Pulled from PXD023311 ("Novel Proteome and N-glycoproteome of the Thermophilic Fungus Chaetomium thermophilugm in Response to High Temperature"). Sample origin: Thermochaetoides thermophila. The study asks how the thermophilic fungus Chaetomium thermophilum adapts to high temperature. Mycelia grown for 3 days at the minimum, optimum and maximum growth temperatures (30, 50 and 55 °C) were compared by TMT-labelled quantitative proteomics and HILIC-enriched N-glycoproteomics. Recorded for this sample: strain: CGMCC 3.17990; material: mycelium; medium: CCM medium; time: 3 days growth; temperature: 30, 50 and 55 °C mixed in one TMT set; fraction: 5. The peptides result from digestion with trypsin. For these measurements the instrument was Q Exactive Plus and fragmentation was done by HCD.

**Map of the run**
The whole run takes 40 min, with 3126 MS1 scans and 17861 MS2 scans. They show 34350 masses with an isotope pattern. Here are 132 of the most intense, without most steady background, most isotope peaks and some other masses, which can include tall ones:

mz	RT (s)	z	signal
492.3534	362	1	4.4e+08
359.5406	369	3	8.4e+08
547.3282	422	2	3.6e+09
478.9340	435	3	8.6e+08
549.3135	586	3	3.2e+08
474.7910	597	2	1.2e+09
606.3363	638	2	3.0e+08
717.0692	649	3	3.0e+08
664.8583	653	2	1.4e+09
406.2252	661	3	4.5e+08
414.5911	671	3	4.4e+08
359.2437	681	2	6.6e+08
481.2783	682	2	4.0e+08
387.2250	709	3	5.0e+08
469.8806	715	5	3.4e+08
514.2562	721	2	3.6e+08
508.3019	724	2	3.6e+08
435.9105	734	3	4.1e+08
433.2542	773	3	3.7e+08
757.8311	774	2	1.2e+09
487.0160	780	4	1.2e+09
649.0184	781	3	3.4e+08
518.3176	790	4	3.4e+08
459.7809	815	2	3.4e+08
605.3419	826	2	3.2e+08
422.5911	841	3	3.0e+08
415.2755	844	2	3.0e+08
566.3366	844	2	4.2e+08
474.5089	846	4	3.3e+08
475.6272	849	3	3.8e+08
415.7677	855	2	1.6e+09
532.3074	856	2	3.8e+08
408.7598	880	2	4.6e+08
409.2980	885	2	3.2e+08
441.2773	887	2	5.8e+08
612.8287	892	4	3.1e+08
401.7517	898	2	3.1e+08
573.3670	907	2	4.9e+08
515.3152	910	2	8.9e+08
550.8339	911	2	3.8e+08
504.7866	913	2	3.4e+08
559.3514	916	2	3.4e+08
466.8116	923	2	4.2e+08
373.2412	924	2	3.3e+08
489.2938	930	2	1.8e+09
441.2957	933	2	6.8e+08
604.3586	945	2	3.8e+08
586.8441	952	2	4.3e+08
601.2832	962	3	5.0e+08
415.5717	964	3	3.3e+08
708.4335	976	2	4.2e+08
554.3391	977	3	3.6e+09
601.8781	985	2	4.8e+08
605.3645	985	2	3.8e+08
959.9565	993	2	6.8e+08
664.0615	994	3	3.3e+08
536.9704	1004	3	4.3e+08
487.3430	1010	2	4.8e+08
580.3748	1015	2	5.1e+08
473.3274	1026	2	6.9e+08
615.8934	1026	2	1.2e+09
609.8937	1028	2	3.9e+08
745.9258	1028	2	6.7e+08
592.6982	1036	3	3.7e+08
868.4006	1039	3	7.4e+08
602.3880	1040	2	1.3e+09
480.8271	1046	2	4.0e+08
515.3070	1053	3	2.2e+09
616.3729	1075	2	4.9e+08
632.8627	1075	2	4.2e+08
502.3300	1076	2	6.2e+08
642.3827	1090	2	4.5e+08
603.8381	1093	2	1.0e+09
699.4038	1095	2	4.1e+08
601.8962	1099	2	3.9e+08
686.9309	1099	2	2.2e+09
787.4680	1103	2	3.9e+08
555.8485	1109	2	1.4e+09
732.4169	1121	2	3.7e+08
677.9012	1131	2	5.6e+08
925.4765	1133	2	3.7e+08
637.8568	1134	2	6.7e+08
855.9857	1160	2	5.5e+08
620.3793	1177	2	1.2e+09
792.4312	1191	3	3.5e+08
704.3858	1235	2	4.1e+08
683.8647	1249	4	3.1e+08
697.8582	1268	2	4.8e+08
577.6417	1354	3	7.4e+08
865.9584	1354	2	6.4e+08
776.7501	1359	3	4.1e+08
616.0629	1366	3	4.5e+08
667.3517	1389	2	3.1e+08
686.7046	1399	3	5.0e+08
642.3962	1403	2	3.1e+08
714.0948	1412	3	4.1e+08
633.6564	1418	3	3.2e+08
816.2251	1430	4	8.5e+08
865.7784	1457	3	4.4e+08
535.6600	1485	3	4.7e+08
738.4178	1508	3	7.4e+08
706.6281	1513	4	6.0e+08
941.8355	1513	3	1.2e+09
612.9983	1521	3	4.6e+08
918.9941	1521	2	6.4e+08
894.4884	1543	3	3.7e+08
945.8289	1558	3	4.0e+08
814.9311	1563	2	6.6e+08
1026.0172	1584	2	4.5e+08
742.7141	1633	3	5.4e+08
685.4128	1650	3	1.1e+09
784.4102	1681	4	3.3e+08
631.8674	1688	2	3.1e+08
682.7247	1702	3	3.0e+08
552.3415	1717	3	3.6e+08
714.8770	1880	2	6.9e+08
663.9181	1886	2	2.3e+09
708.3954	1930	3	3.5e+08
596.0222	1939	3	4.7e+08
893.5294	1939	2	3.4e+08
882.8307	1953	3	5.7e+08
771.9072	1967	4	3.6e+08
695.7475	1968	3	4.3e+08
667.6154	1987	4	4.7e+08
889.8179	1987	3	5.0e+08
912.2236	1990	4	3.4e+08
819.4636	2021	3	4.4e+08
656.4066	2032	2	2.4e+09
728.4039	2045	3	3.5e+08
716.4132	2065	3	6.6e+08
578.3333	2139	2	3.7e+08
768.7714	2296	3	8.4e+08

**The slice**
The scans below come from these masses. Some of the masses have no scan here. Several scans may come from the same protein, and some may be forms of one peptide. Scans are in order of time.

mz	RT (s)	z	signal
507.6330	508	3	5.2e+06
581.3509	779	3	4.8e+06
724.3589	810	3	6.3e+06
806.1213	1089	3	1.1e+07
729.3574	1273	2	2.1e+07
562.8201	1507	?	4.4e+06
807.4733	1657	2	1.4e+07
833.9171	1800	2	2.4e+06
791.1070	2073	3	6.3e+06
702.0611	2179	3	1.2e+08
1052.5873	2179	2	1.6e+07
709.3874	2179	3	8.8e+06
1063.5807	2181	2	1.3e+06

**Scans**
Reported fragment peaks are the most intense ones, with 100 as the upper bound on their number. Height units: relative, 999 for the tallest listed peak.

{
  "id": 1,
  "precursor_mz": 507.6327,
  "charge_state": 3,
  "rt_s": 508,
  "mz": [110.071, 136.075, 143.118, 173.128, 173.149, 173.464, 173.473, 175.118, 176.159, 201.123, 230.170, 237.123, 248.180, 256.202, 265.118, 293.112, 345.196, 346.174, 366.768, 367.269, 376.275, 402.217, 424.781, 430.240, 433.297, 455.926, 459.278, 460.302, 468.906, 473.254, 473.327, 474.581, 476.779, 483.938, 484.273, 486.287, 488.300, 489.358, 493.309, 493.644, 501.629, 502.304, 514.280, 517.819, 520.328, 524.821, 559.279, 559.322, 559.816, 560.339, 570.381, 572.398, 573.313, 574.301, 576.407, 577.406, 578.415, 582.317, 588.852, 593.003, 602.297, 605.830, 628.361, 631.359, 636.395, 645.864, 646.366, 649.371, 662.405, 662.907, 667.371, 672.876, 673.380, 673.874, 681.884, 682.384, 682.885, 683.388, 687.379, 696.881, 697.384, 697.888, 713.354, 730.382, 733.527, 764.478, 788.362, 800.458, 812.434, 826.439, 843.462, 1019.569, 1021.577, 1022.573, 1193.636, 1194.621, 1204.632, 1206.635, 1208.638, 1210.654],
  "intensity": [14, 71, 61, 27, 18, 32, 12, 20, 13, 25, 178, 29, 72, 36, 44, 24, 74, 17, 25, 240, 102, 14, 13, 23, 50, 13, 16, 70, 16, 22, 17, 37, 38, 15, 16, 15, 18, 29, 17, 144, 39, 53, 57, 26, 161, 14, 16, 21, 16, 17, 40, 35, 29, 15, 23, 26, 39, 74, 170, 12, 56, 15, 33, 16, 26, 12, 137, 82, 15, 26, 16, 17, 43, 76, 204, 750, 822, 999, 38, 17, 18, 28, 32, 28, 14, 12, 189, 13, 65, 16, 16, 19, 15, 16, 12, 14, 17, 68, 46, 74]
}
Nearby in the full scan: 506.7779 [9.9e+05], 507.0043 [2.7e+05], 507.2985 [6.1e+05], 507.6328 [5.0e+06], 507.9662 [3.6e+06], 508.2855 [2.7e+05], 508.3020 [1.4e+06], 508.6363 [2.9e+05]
Assigned peaks:
376.275: y1
733.527: y2
367.269: y2^2
424.781: y3^2
460.302: y4^2
524.821: y5^2
560.339: y6^2
588.852: y7^2
345.196: b1
402.217: b2
473.254: b3
602.297: b4
788.362: b6
573.313: b7^2
574.301: a4
501.629: p-H2O^3
230.170: cleaved tag
Candidate: (tmt)-DGAEADK(tmt)K(tmt), 99%
Protein: thioredoxin-dependent peroxiredoxin (CTHT_0063520, G0SEF1, Chaetomium thermophilum)

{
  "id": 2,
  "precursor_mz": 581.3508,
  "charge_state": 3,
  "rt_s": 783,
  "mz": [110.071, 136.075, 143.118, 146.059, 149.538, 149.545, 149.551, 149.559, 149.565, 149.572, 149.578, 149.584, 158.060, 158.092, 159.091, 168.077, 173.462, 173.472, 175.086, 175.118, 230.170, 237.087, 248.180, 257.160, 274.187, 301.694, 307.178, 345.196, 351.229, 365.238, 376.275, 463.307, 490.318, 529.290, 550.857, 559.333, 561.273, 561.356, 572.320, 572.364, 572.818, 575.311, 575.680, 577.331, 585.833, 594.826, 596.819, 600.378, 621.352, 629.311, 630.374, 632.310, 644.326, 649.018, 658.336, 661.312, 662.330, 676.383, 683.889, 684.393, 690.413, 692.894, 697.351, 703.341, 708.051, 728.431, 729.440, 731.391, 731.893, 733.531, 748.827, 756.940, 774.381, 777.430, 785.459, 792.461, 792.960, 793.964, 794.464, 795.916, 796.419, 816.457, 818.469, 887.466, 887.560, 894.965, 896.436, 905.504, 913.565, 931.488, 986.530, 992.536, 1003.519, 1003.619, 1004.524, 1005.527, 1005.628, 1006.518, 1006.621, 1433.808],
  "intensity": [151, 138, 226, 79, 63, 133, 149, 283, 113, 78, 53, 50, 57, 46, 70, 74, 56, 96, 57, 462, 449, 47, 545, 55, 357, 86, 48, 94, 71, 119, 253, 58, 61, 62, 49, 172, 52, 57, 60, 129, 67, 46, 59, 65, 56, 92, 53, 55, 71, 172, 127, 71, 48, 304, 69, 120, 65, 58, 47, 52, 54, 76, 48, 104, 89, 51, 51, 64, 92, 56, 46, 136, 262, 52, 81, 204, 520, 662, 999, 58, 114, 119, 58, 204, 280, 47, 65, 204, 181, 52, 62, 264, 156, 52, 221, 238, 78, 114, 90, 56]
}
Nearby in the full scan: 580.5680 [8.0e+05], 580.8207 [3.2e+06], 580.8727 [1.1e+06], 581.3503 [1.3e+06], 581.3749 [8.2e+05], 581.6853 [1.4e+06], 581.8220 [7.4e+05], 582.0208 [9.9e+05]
Assigned peaks:
376.275: y1
733.531: y2
728.431: y9^2
662.330: b5
896.436: b7
683.889: b9^2
575.680: p-NH3^3
136.075: Imm-Y
230.170: cleaved tag
684.393: b9^2 isotope
Candidate: (tmt)-GSSNSYAIK(tmt)K(tmt), 90%
Protein: 40S ribosomal protein s5-like protein (CTHT_0015350, G0S1Z0, Chaetomium thermophilum)

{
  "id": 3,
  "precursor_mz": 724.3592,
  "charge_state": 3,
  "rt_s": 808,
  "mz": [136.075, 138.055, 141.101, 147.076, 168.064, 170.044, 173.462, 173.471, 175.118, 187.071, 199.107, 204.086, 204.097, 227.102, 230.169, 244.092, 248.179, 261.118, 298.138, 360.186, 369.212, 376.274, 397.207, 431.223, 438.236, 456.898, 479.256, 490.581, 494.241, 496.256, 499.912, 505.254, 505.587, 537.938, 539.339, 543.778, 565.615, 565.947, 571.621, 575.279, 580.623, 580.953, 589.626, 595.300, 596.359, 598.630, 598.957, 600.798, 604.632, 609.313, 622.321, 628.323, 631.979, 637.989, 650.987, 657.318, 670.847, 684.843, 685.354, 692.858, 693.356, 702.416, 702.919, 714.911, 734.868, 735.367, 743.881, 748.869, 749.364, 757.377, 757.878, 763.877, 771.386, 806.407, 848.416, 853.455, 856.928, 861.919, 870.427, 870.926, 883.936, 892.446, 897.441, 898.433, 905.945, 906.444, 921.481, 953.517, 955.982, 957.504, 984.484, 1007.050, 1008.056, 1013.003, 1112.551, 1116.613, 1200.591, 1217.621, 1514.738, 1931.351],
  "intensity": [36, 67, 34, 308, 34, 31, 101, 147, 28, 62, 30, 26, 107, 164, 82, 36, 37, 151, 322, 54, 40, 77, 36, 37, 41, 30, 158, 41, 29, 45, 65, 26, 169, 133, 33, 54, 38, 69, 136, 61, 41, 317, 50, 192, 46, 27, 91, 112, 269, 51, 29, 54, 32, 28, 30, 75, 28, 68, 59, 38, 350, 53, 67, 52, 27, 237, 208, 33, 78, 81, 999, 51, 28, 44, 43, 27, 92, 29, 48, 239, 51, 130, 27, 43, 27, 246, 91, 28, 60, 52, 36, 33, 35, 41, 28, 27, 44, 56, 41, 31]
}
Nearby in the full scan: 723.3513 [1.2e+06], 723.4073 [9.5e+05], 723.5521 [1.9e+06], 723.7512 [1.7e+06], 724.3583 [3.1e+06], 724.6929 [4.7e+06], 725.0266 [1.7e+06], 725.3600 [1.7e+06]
Assigned peaks:
147.076: y1
204.097: y2
261.118: y3
360.186: y4
431.223: y5
657.318: y7
693.356: b7^2
1514.738: b8
757.878: b8^2
806.407: b9^2
870.926: b10^2
906.444: b11^2
955.982: b12^2
984.484: b13^2
1013.003: b14^2
187.071: y2-NH3
244.092: y3-NH3
595.300: b3-H2O
684.843: b7-NH3^2
748.869: b8-H2O^2
749.364: b8-NH3^2
861.919: b10-H2O^2
897.441: b11-H2O^2
298.138: int(PEA)
397.207: int(PEAV)
136.075: Imm-Y
230.169: cleaved tag
Candidate: (tmt)-YGYD(cam)ENK(tmt)EPEAVGGQ, 40%; alternatively (tmt)-YGYDE(cam)NK(tmt)EPEAVGGQ, 30%
Protein: Putative fatty acid binding protein (CTHT_0038410, G0S8K5, Chaetomium thermophilum), if the peptide is right

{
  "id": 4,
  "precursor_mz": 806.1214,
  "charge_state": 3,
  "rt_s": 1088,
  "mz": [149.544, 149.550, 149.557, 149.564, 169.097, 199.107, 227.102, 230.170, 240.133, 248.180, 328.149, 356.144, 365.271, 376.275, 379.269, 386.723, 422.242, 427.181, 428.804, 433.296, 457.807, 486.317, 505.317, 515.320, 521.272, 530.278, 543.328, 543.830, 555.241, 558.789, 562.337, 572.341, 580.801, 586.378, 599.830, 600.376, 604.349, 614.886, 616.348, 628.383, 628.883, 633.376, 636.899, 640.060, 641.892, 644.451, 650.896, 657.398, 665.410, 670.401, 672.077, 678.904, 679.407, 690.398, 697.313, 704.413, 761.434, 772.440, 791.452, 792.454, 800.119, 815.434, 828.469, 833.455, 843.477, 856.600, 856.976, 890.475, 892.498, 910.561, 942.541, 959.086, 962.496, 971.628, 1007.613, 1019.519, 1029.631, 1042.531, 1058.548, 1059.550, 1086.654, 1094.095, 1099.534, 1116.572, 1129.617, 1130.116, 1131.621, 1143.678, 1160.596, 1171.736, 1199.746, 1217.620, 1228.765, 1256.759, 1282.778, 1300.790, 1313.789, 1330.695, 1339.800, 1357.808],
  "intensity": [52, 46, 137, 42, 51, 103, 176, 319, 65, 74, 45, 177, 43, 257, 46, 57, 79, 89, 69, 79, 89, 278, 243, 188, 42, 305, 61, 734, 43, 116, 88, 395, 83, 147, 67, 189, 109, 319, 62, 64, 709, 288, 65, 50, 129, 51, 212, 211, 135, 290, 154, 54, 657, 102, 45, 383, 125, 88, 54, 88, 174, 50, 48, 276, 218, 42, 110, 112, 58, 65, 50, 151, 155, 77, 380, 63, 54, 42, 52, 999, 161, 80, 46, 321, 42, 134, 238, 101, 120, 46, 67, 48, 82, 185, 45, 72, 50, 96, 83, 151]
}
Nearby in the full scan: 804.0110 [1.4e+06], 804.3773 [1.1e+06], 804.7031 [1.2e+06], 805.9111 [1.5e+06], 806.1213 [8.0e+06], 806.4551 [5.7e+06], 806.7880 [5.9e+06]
Assigned peaks: -
Candidate: unidentified

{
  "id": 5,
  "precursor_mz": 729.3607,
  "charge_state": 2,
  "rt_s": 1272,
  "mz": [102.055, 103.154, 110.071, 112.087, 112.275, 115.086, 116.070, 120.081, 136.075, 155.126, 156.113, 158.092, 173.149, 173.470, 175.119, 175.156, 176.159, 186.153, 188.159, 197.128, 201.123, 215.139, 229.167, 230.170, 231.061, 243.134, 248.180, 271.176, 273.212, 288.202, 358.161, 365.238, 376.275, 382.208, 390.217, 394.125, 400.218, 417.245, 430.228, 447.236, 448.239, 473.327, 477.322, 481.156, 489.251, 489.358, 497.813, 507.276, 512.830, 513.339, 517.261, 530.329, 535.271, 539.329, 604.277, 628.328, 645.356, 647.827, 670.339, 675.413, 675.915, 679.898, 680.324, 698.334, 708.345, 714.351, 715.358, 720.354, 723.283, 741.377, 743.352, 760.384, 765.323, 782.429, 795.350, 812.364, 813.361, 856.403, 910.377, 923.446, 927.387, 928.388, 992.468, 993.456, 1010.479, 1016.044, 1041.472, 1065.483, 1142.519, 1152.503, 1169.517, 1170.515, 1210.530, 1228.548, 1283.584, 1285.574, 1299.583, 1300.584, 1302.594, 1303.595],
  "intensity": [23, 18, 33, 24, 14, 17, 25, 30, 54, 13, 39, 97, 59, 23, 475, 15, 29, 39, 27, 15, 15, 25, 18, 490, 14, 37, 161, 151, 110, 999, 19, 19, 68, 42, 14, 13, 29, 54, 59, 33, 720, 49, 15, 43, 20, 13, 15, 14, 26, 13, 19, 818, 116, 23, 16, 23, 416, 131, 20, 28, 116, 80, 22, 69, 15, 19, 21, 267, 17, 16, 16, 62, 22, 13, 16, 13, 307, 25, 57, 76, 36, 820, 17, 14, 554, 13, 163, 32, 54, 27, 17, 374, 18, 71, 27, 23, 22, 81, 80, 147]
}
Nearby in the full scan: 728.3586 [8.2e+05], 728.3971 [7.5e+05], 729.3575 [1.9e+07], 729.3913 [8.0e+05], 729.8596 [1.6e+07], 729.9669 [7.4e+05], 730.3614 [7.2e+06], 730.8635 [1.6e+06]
Assigned peaks:
175.119: y1
288.202: y2
417.245: y3
530.329: y4
645.356: y5
760.384: y6
923.446: y7
1010.479: y8
448.239: b1
535.271: b2
698.334: b3
813.361: b4
928.388: b5
1041.472: b6
1170.515: b7
158.092: y1-NH3
271.176: y2-NH3
400.218: y3-NH3
628.328: y5-NH3
743.352: y6-NH3
992.468: y8-H2O
993.456: y8-NH3
517.261: b2-H2O
680.324: b3-H2O
795.350: b4-H2O
910.377: b5-H2O
1152.503: b7-H2O
507.276: a2
670.339: a3
1142.519: a7
720.354: p-H2O^2
215.139: int(IE-CO)
231.061: int(DD)
243.134: int(IE)
358.161: int(DIE)
394.125: int(YDD)
481.156: int(SYDD)
102.055: Imm-E
112.087: Imm-R-NH3
136.075: Imm-Y
230.170: cleaved tag
Candidate: (tmt)-W(diox)SYDDIEIR, 90%
Protein: 40S ribosomal protein s5-like protein (CTHT_0015350, G0S1Z0, Chaetomium thermophilum)

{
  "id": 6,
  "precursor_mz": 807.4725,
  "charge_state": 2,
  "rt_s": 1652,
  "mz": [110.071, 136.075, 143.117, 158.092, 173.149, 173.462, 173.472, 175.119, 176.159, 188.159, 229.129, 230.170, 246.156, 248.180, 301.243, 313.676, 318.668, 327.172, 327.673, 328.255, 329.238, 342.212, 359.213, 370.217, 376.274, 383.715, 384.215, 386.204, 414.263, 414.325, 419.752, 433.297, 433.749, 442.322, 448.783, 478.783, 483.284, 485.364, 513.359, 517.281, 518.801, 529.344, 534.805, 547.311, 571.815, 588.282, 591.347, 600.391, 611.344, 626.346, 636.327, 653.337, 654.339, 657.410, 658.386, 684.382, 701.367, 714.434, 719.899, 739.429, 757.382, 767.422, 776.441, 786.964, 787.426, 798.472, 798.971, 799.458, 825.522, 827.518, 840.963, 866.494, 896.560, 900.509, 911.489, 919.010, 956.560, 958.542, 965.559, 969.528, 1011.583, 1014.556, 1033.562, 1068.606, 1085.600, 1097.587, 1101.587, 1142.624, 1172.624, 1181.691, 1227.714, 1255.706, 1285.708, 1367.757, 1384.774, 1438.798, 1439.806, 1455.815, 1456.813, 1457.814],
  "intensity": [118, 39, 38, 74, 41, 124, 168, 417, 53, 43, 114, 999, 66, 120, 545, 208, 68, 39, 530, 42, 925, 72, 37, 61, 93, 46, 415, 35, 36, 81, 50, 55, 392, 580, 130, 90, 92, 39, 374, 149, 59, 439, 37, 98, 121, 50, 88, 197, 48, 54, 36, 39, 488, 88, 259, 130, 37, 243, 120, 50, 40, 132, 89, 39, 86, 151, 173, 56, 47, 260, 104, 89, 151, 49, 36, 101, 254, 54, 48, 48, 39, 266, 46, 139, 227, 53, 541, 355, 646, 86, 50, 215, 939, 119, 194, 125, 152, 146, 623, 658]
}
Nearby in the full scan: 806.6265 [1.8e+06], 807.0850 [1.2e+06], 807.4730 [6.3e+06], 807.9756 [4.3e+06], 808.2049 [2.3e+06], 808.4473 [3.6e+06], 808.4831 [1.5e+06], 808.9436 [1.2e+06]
Assigned peaks:
175.119: y1
246.156: y2
529.344: y5
658.386: y6
787.426: y7
900.509: y8
1014.556: y10
1101.587: y11
1172.624: y12
1285.708: y13
329.238: b1
442.322: b2
513.359: b3
600.391: b4
657.410: b5
714.434: b6
827.518: b7
956.560: b8
1085.600: b9
1142.624: b10
1255.706: b11
158.092: y1-NH3
229.129: y2-NH3
342.212: y3-NH3
301.243: a1
414.325: a2
485.364: a3
1227.714: a11
798.472: p-H2O^2
230.170: cleaved tag
798.971: p-H2O^2 isotope
Candidate: (tmt)-VLASGGLEEGLLAR, 99%
Protein: protein-histidine N-methyltransferase (CTHT_0060940, G0SF63, Chaetomium thermophilum)

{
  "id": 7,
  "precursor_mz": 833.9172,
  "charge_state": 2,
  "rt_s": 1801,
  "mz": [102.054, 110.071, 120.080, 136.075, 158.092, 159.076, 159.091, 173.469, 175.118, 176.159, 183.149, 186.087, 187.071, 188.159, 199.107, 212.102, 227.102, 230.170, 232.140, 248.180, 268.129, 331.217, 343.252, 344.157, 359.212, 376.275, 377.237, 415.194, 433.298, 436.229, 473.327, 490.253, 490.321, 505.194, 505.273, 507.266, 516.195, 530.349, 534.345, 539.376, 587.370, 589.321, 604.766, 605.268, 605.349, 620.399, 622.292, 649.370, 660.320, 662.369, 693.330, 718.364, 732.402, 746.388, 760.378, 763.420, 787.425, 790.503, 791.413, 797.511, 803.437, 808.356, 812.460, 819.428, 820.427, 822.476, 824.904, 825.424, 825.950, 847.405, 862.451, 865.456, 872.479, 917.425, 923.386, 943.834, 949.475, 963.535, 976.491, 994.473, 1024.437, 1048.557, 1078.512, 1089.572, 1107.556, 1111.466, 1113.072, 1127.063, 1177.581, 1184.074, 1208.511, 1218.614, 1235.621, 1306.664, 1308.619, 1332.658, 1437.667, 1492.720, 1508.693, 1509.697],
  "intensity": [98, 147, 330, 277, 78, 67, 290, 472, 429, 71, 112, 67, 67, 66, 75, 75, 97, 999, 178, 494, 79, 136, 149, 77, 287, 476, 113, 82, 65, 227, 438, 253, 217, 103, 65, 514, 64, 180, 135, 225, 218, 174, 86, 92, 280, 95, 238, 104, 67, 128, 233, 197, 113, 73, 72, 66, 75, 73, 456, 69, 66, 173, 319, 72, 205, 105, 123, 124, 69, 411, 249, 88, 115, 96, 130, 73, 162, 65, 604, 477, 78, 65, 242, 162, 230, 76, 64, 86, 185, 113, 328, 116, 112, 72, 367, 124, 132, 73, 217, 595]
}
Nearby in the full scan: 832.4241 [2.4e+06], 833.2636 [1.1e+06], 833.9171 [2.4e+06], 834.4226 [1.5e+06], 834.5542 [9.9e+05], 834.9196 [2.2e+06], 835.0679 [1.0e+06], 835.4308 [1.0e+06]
Assigned peaks:
175.118: y1
820.427: y7
949.475: y8
1078.512: y9
1177.581: y10
1308.619: y11
359.212: b1
490.253: b2
589.321: b3
718.364: b4
847.405: b5
994.473: b6
1107.556: b7
1235.621: b8
1306.664: b9
1492.720: b11
158.092: y1-NH3
344.157: y3-NH3
415.194: y4-NH3
331.217: a1
824.904: p-H2O^2
102.054: Imm-E
120.080: Imm-F
230.170: cleaved tag
Candidate: (tmt)-EMVEEFIQAGER, 99%
Protein: Uncharacterized protein (CTHT_0044550, G0S949, Chaetomium thermophilum)

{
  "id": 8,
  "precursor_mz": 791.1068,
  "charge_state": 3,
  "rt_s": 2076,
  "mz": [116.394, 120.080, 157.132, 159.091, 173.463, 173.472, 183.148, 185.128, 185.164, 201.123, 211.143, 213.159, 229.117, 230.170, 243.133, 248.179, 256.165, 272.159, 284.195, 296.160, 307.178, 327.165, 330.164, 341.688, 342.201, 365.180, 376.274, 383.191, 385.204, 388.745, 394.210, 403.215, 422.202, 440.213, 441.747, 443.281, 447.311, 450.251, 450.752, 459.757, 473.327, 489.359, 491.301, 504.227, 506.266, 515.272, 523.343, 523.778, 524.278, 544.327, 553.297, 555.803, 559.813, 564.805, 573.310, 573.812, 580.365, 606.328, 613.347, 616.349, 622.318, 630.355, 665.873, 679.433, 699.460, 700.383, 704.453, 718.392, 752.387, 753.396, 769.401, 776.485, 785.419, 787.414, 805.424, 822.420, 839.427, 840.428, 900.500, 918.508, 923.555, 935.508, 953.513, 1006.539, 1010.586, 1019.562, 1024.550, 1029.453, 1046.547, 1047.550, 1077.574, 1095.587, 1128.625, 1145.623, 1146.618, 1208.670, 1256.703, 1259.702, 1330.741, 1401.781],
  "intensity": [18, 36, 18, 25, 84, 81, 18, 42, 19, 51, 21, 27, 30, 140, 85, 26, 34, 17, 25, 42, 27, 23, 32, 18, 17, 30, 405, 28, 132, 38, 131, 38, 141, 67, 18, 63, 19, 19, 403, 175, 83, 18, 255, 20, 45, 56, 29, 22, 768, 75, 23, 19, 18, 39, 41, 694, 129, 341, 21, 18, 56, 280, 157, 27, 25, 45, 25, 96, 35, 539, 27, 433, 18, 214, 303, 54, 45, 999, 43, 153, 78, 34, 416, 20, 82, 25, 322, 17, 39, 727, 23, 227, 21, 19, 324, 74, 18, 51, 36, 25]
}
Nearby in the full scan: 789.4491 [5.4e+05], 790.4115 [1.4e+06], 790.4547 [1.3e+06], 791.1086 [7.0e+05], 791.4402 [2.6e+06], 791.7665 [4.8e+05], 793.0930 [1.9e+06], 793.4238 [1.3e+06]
Assigned peaks: -
Candidate: none found

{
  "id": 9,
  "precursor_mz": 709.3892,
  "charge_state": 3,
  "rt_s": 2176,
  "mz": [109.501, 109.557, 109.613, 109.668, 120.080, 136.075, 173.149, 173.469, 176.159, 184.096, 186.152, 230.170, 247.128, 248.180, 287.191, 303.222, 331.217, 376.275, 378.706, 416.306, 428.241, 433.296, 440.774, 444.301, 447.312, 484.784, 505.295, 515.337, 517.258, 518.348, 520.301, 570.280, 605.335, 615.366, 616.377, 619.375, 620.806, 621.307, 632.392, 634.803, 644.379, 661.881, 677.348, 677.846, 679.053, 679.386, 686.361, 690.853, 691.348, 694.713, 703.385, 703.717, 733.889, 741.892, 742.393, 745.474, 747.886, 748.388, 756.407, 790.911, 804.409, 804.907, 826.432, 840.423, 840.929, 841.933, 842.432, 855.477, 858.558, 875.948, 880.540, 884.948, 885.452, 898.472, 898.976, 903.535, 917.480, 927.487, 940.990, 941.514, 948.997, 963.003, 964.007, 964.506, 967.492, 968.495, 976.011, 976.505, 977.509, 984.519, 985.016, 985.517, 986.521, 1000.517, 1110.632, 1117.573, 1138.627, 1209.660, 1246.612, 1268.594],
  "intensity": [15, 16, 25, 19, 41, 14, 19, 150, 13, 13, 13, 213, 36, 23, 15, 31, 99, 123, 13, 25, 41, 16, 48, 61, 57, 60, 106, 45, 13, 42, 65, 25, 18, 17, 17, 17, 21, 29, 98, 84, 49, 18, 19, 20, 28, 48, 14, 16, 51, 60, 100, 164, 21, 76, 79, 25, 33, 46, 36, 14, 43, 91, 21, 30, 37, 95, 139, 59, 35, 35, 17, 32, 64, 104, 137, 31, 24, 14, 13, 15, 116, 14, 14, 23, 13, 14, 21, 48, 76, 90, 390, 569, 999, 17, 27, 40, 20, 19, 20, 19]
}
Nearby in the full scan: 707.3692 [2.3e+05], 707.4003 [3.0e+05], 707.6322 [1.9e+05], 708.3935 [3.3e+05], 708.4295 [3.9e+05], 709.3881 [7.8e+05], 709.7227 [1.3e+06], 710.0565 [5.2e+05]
Assigned peaks:
376.275: y1
447.312: y2
518.348: y3
632.392: y4
745.474: y5
858.558: y6
505.295: y7^2
1138.627: y8
1209.660: y9
605.335: y9^2
661.881: y10^2
741.892: y11^2
841.933: y13^2
898.472: y14^2
331.217: b1
444.301: b2
515.337: b3
644.379: b4
804.409: b5
1117.573: b8
1268.594: b9
615.366: y4-NH3
303.222: a1
416.306: a2
703.385: p-H2O^3
703.717: p-NH3^3
230.170: cleaved tag
742.393: y11^2 isotope
842.432: y13^2 isotope
898.976: y14^2 isotope
Candidate: (tmt)-TIAEC(cam)LAEELINAAK(tmt) + a sodium ion in place of a proton (+21.982 Da) (site open), 90%
Protein: 40S ribosomal protein s5-like protein (CTHT_0015350, G0S1Z0, Chaetomium thermophilum)

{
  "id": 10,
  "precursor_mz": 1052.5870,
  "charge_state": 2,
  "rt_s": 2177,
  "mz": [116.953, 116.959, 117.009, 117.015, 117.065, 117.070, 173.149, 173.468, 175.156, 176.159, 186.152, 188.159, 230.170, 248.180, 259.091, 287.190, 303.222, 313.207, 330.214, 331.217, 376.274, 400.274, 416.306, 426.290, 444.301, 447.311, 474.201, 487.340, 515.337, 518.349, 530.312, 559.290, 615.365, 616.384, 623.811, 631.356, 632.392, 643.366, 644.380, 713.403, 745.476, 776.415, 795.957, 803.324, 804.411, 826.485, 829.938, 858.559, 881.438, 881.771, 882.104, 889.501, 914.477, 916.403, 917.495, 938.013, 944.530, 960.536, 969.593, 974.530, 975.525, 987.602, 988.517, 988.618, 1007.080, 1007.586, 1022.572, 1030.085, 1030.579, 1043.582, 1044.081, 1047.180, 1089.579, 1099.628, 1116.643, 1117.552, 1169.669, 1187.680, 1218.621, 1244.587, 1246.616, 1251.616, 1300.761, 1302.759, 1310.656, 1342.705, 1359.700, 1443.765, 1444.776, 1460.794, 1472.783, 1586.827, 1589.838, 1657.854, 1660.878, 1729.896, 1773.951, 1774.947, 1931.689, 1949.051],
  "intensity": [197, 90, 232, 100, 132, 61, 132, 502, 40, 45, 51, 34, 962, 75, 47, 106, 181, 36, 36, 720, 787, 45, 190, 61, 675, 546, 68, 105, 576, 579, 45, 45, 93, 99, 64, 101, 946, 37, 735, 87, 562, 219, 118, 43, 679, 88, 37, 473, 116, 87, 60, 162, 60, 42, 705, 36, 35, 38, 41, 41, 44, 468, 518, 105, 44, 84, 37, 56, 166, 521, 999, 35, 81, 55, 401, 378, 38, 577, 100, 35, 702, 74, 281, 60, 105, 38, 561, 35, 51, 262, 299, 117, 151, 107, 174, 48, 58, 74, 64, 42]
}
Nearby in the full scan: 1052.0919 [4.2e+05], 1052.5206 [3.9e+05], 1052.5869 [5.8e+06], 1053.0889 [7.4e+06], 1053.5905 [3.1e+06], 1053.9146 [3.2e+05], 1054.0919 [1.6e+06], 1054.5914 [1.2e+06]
Against scan 9, the neutral mass is about 21.99 Da lighter. Recurring here: that scan's b4, b5, y1, y2, y3, y4, y5 and y6. Shifted by that mass: scan 9's b9 to 1246.616, y8 to 1116.643, y9 to 1187.680.
Assigned peaks:
376.274: y1
447.311: y2
518.349: y3
632.392: y4
745.476: y5
858.559: y6
987.602: y7
1116.643: y8
1187.680: y9
1300.761: y10
1460.794: y11
1589.838: y12
1660.878: y13
1773.951: y14
331.217: b1
444.301: b2
515.337: b3
644.380: b4
804.411: b5
917.495: b6
1246.616: b9
1359.700: b10
1472.783: b11
1586.827: b12
1657.854: b13
615.365: y4-NH3
969.593: y7-H2O
1169.669: y9-H2O
1443.765: y11-NH3
426.290: b2-H2O
303.222: a1
416.306: a2
487.340: a3
616.384: a4
776.415: a5
889.501: a6
1218.621: a9
1043.582: p-H2O^2
1044.081: p-NH3^2
259.091: int(EE)
474.201: int(IAEC(cam))
230.170: cleaved tag
1444.776: y11-NH3 isotope
1774.947: y14 isotope
Candidate: (tmt)-TIAEC(cam)LAEELINAAK(tmt), 99%
Protein: 40S ribosomal protein s5-like protein (CTHT_0015350, G0S1Z0, Chaetomium thermophilum)

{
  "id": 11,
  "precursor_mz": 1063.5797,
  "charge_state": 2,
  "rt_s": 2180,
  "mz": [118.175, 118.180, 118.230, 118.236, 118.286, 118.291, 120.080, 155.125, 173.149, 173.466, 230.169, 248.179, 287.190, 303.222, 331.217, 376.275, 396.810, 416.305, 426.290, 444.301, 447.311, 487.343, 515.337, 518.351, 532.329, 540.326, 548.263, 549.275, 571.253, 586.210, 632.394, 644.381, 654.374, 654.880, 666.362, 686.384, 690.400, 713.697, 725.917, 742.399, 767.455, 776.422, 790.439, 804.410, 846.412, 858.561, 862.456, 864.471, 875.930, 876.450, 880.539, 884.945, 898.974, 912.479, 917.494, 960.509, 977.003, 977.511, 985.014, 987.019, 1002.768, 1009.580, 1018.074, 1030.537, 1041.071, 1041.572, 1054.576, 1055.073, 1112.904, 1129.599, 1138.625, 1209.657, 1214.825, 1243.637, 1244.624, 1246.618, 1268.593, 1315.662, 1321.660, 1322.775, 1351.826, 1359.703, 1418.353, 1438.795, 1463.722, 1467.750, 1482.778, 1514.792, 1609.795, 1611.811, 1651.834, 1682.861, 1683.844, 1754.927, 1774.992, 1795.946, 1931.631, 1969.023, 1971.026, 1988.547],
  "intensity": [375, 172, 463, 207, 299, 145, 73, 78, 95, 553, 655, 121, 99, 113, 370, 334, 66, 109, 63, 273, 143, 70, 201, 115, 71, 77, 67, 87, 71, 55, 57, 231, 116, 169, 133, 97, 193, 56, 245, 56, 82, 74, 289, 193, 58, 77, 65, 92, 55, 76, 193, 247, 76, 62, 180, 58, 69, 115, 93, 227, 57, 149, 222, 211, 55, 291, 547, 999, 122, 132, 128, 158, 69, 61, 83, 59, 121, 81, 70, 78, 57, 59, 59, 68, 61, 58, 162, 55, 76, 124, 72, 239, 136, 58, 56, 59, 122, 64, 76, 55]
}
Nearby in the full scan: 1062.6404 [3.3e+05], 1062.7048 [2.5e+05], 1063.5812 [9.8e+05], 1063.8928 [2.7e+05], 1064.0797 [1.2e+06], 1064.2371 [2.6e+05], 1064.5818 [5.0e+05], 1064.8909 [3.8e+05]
The same neutral mass and time as scan 9, whose b5, b9, y2, y3, y4, y6, y8 and y9 are here too. So this is probably the same peptide, though this scan can't settle it alone.
Assigned peaks: -
Candidate: unidentified

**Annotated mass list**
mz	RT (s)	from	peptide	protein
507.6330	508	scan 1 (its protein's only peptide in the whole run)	(tmt)-DGAEADK(tmt)K(tmt)	thioredoxin-dependent peroxiredoxin (G0SEF1) (rests on one peptide)
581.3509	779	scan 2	(tmt)-GSSNSYAIK(tmt)K(tmt)	40S ribosomal protein s5-like protein (G0S1Z0)
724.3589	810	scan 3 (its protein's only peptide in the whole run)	(tmt)-YGYD(cam)ENK(tmt)EPEAVGGQ (only a guess)	Putative fatty acid binding protein (G0S8K5), if the peptide is right (rests on one peptide)
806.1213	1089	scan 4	not assigned	-
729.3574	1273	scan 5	(tmt)-W(diox)SYDDIEIR	40S ribosomal protein s5-like protein (G0S1Z0)
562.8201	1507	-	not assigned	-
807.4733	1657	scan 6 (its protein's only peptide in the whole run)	(tmt)-VLASGGLEEGLLAR	protein-histidine N-methyltransferase (G0SF63) (rests on one peptide)
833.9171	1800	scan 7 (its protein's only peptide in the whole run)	(tmt)-EMVEEFIQAGER	Uncharacterized protein (G0S949) (rests on one peptide)
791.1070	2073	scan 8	not assigned	-
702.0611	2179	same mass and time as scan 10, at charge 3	(tmt)-TIAEC(cam)LAEELINAAK(tmt)	40S ribosomal protein s5-like protein (G0S1Z0)
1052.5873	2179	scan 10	(tmt)-TIAEC(cam)LAEELINAAK(tmt)	40S ribosomal protein s5-like protein (G0S1Z0)
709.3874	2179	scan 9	(tmt)-TIAEC(cam)LAEELINAAK(tmt) and a sodium ion in place of a proton (+21.982 Da), position not fixed by the fragments	40S ribosomal protein s5-like protein (G0S1Z0)
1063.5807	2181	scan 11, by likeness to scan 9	(tmt)-TIAEC(cam)LAEELINAAK(tmt) + a sodium ion in place of a proton (+21.982 Da) (site open)	40S ribosomal protein s5-like protein (G0S1Z0)

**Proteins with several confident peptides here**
- Scans 2, 5, 9 and 10: 3 peptides of 40S ribosomal protein s5-like protein (CTHT_0015350, G0S1Z0, Chaetomium thermophilum). These scans cover residues 33-41 and 176-200 of its 212 residues.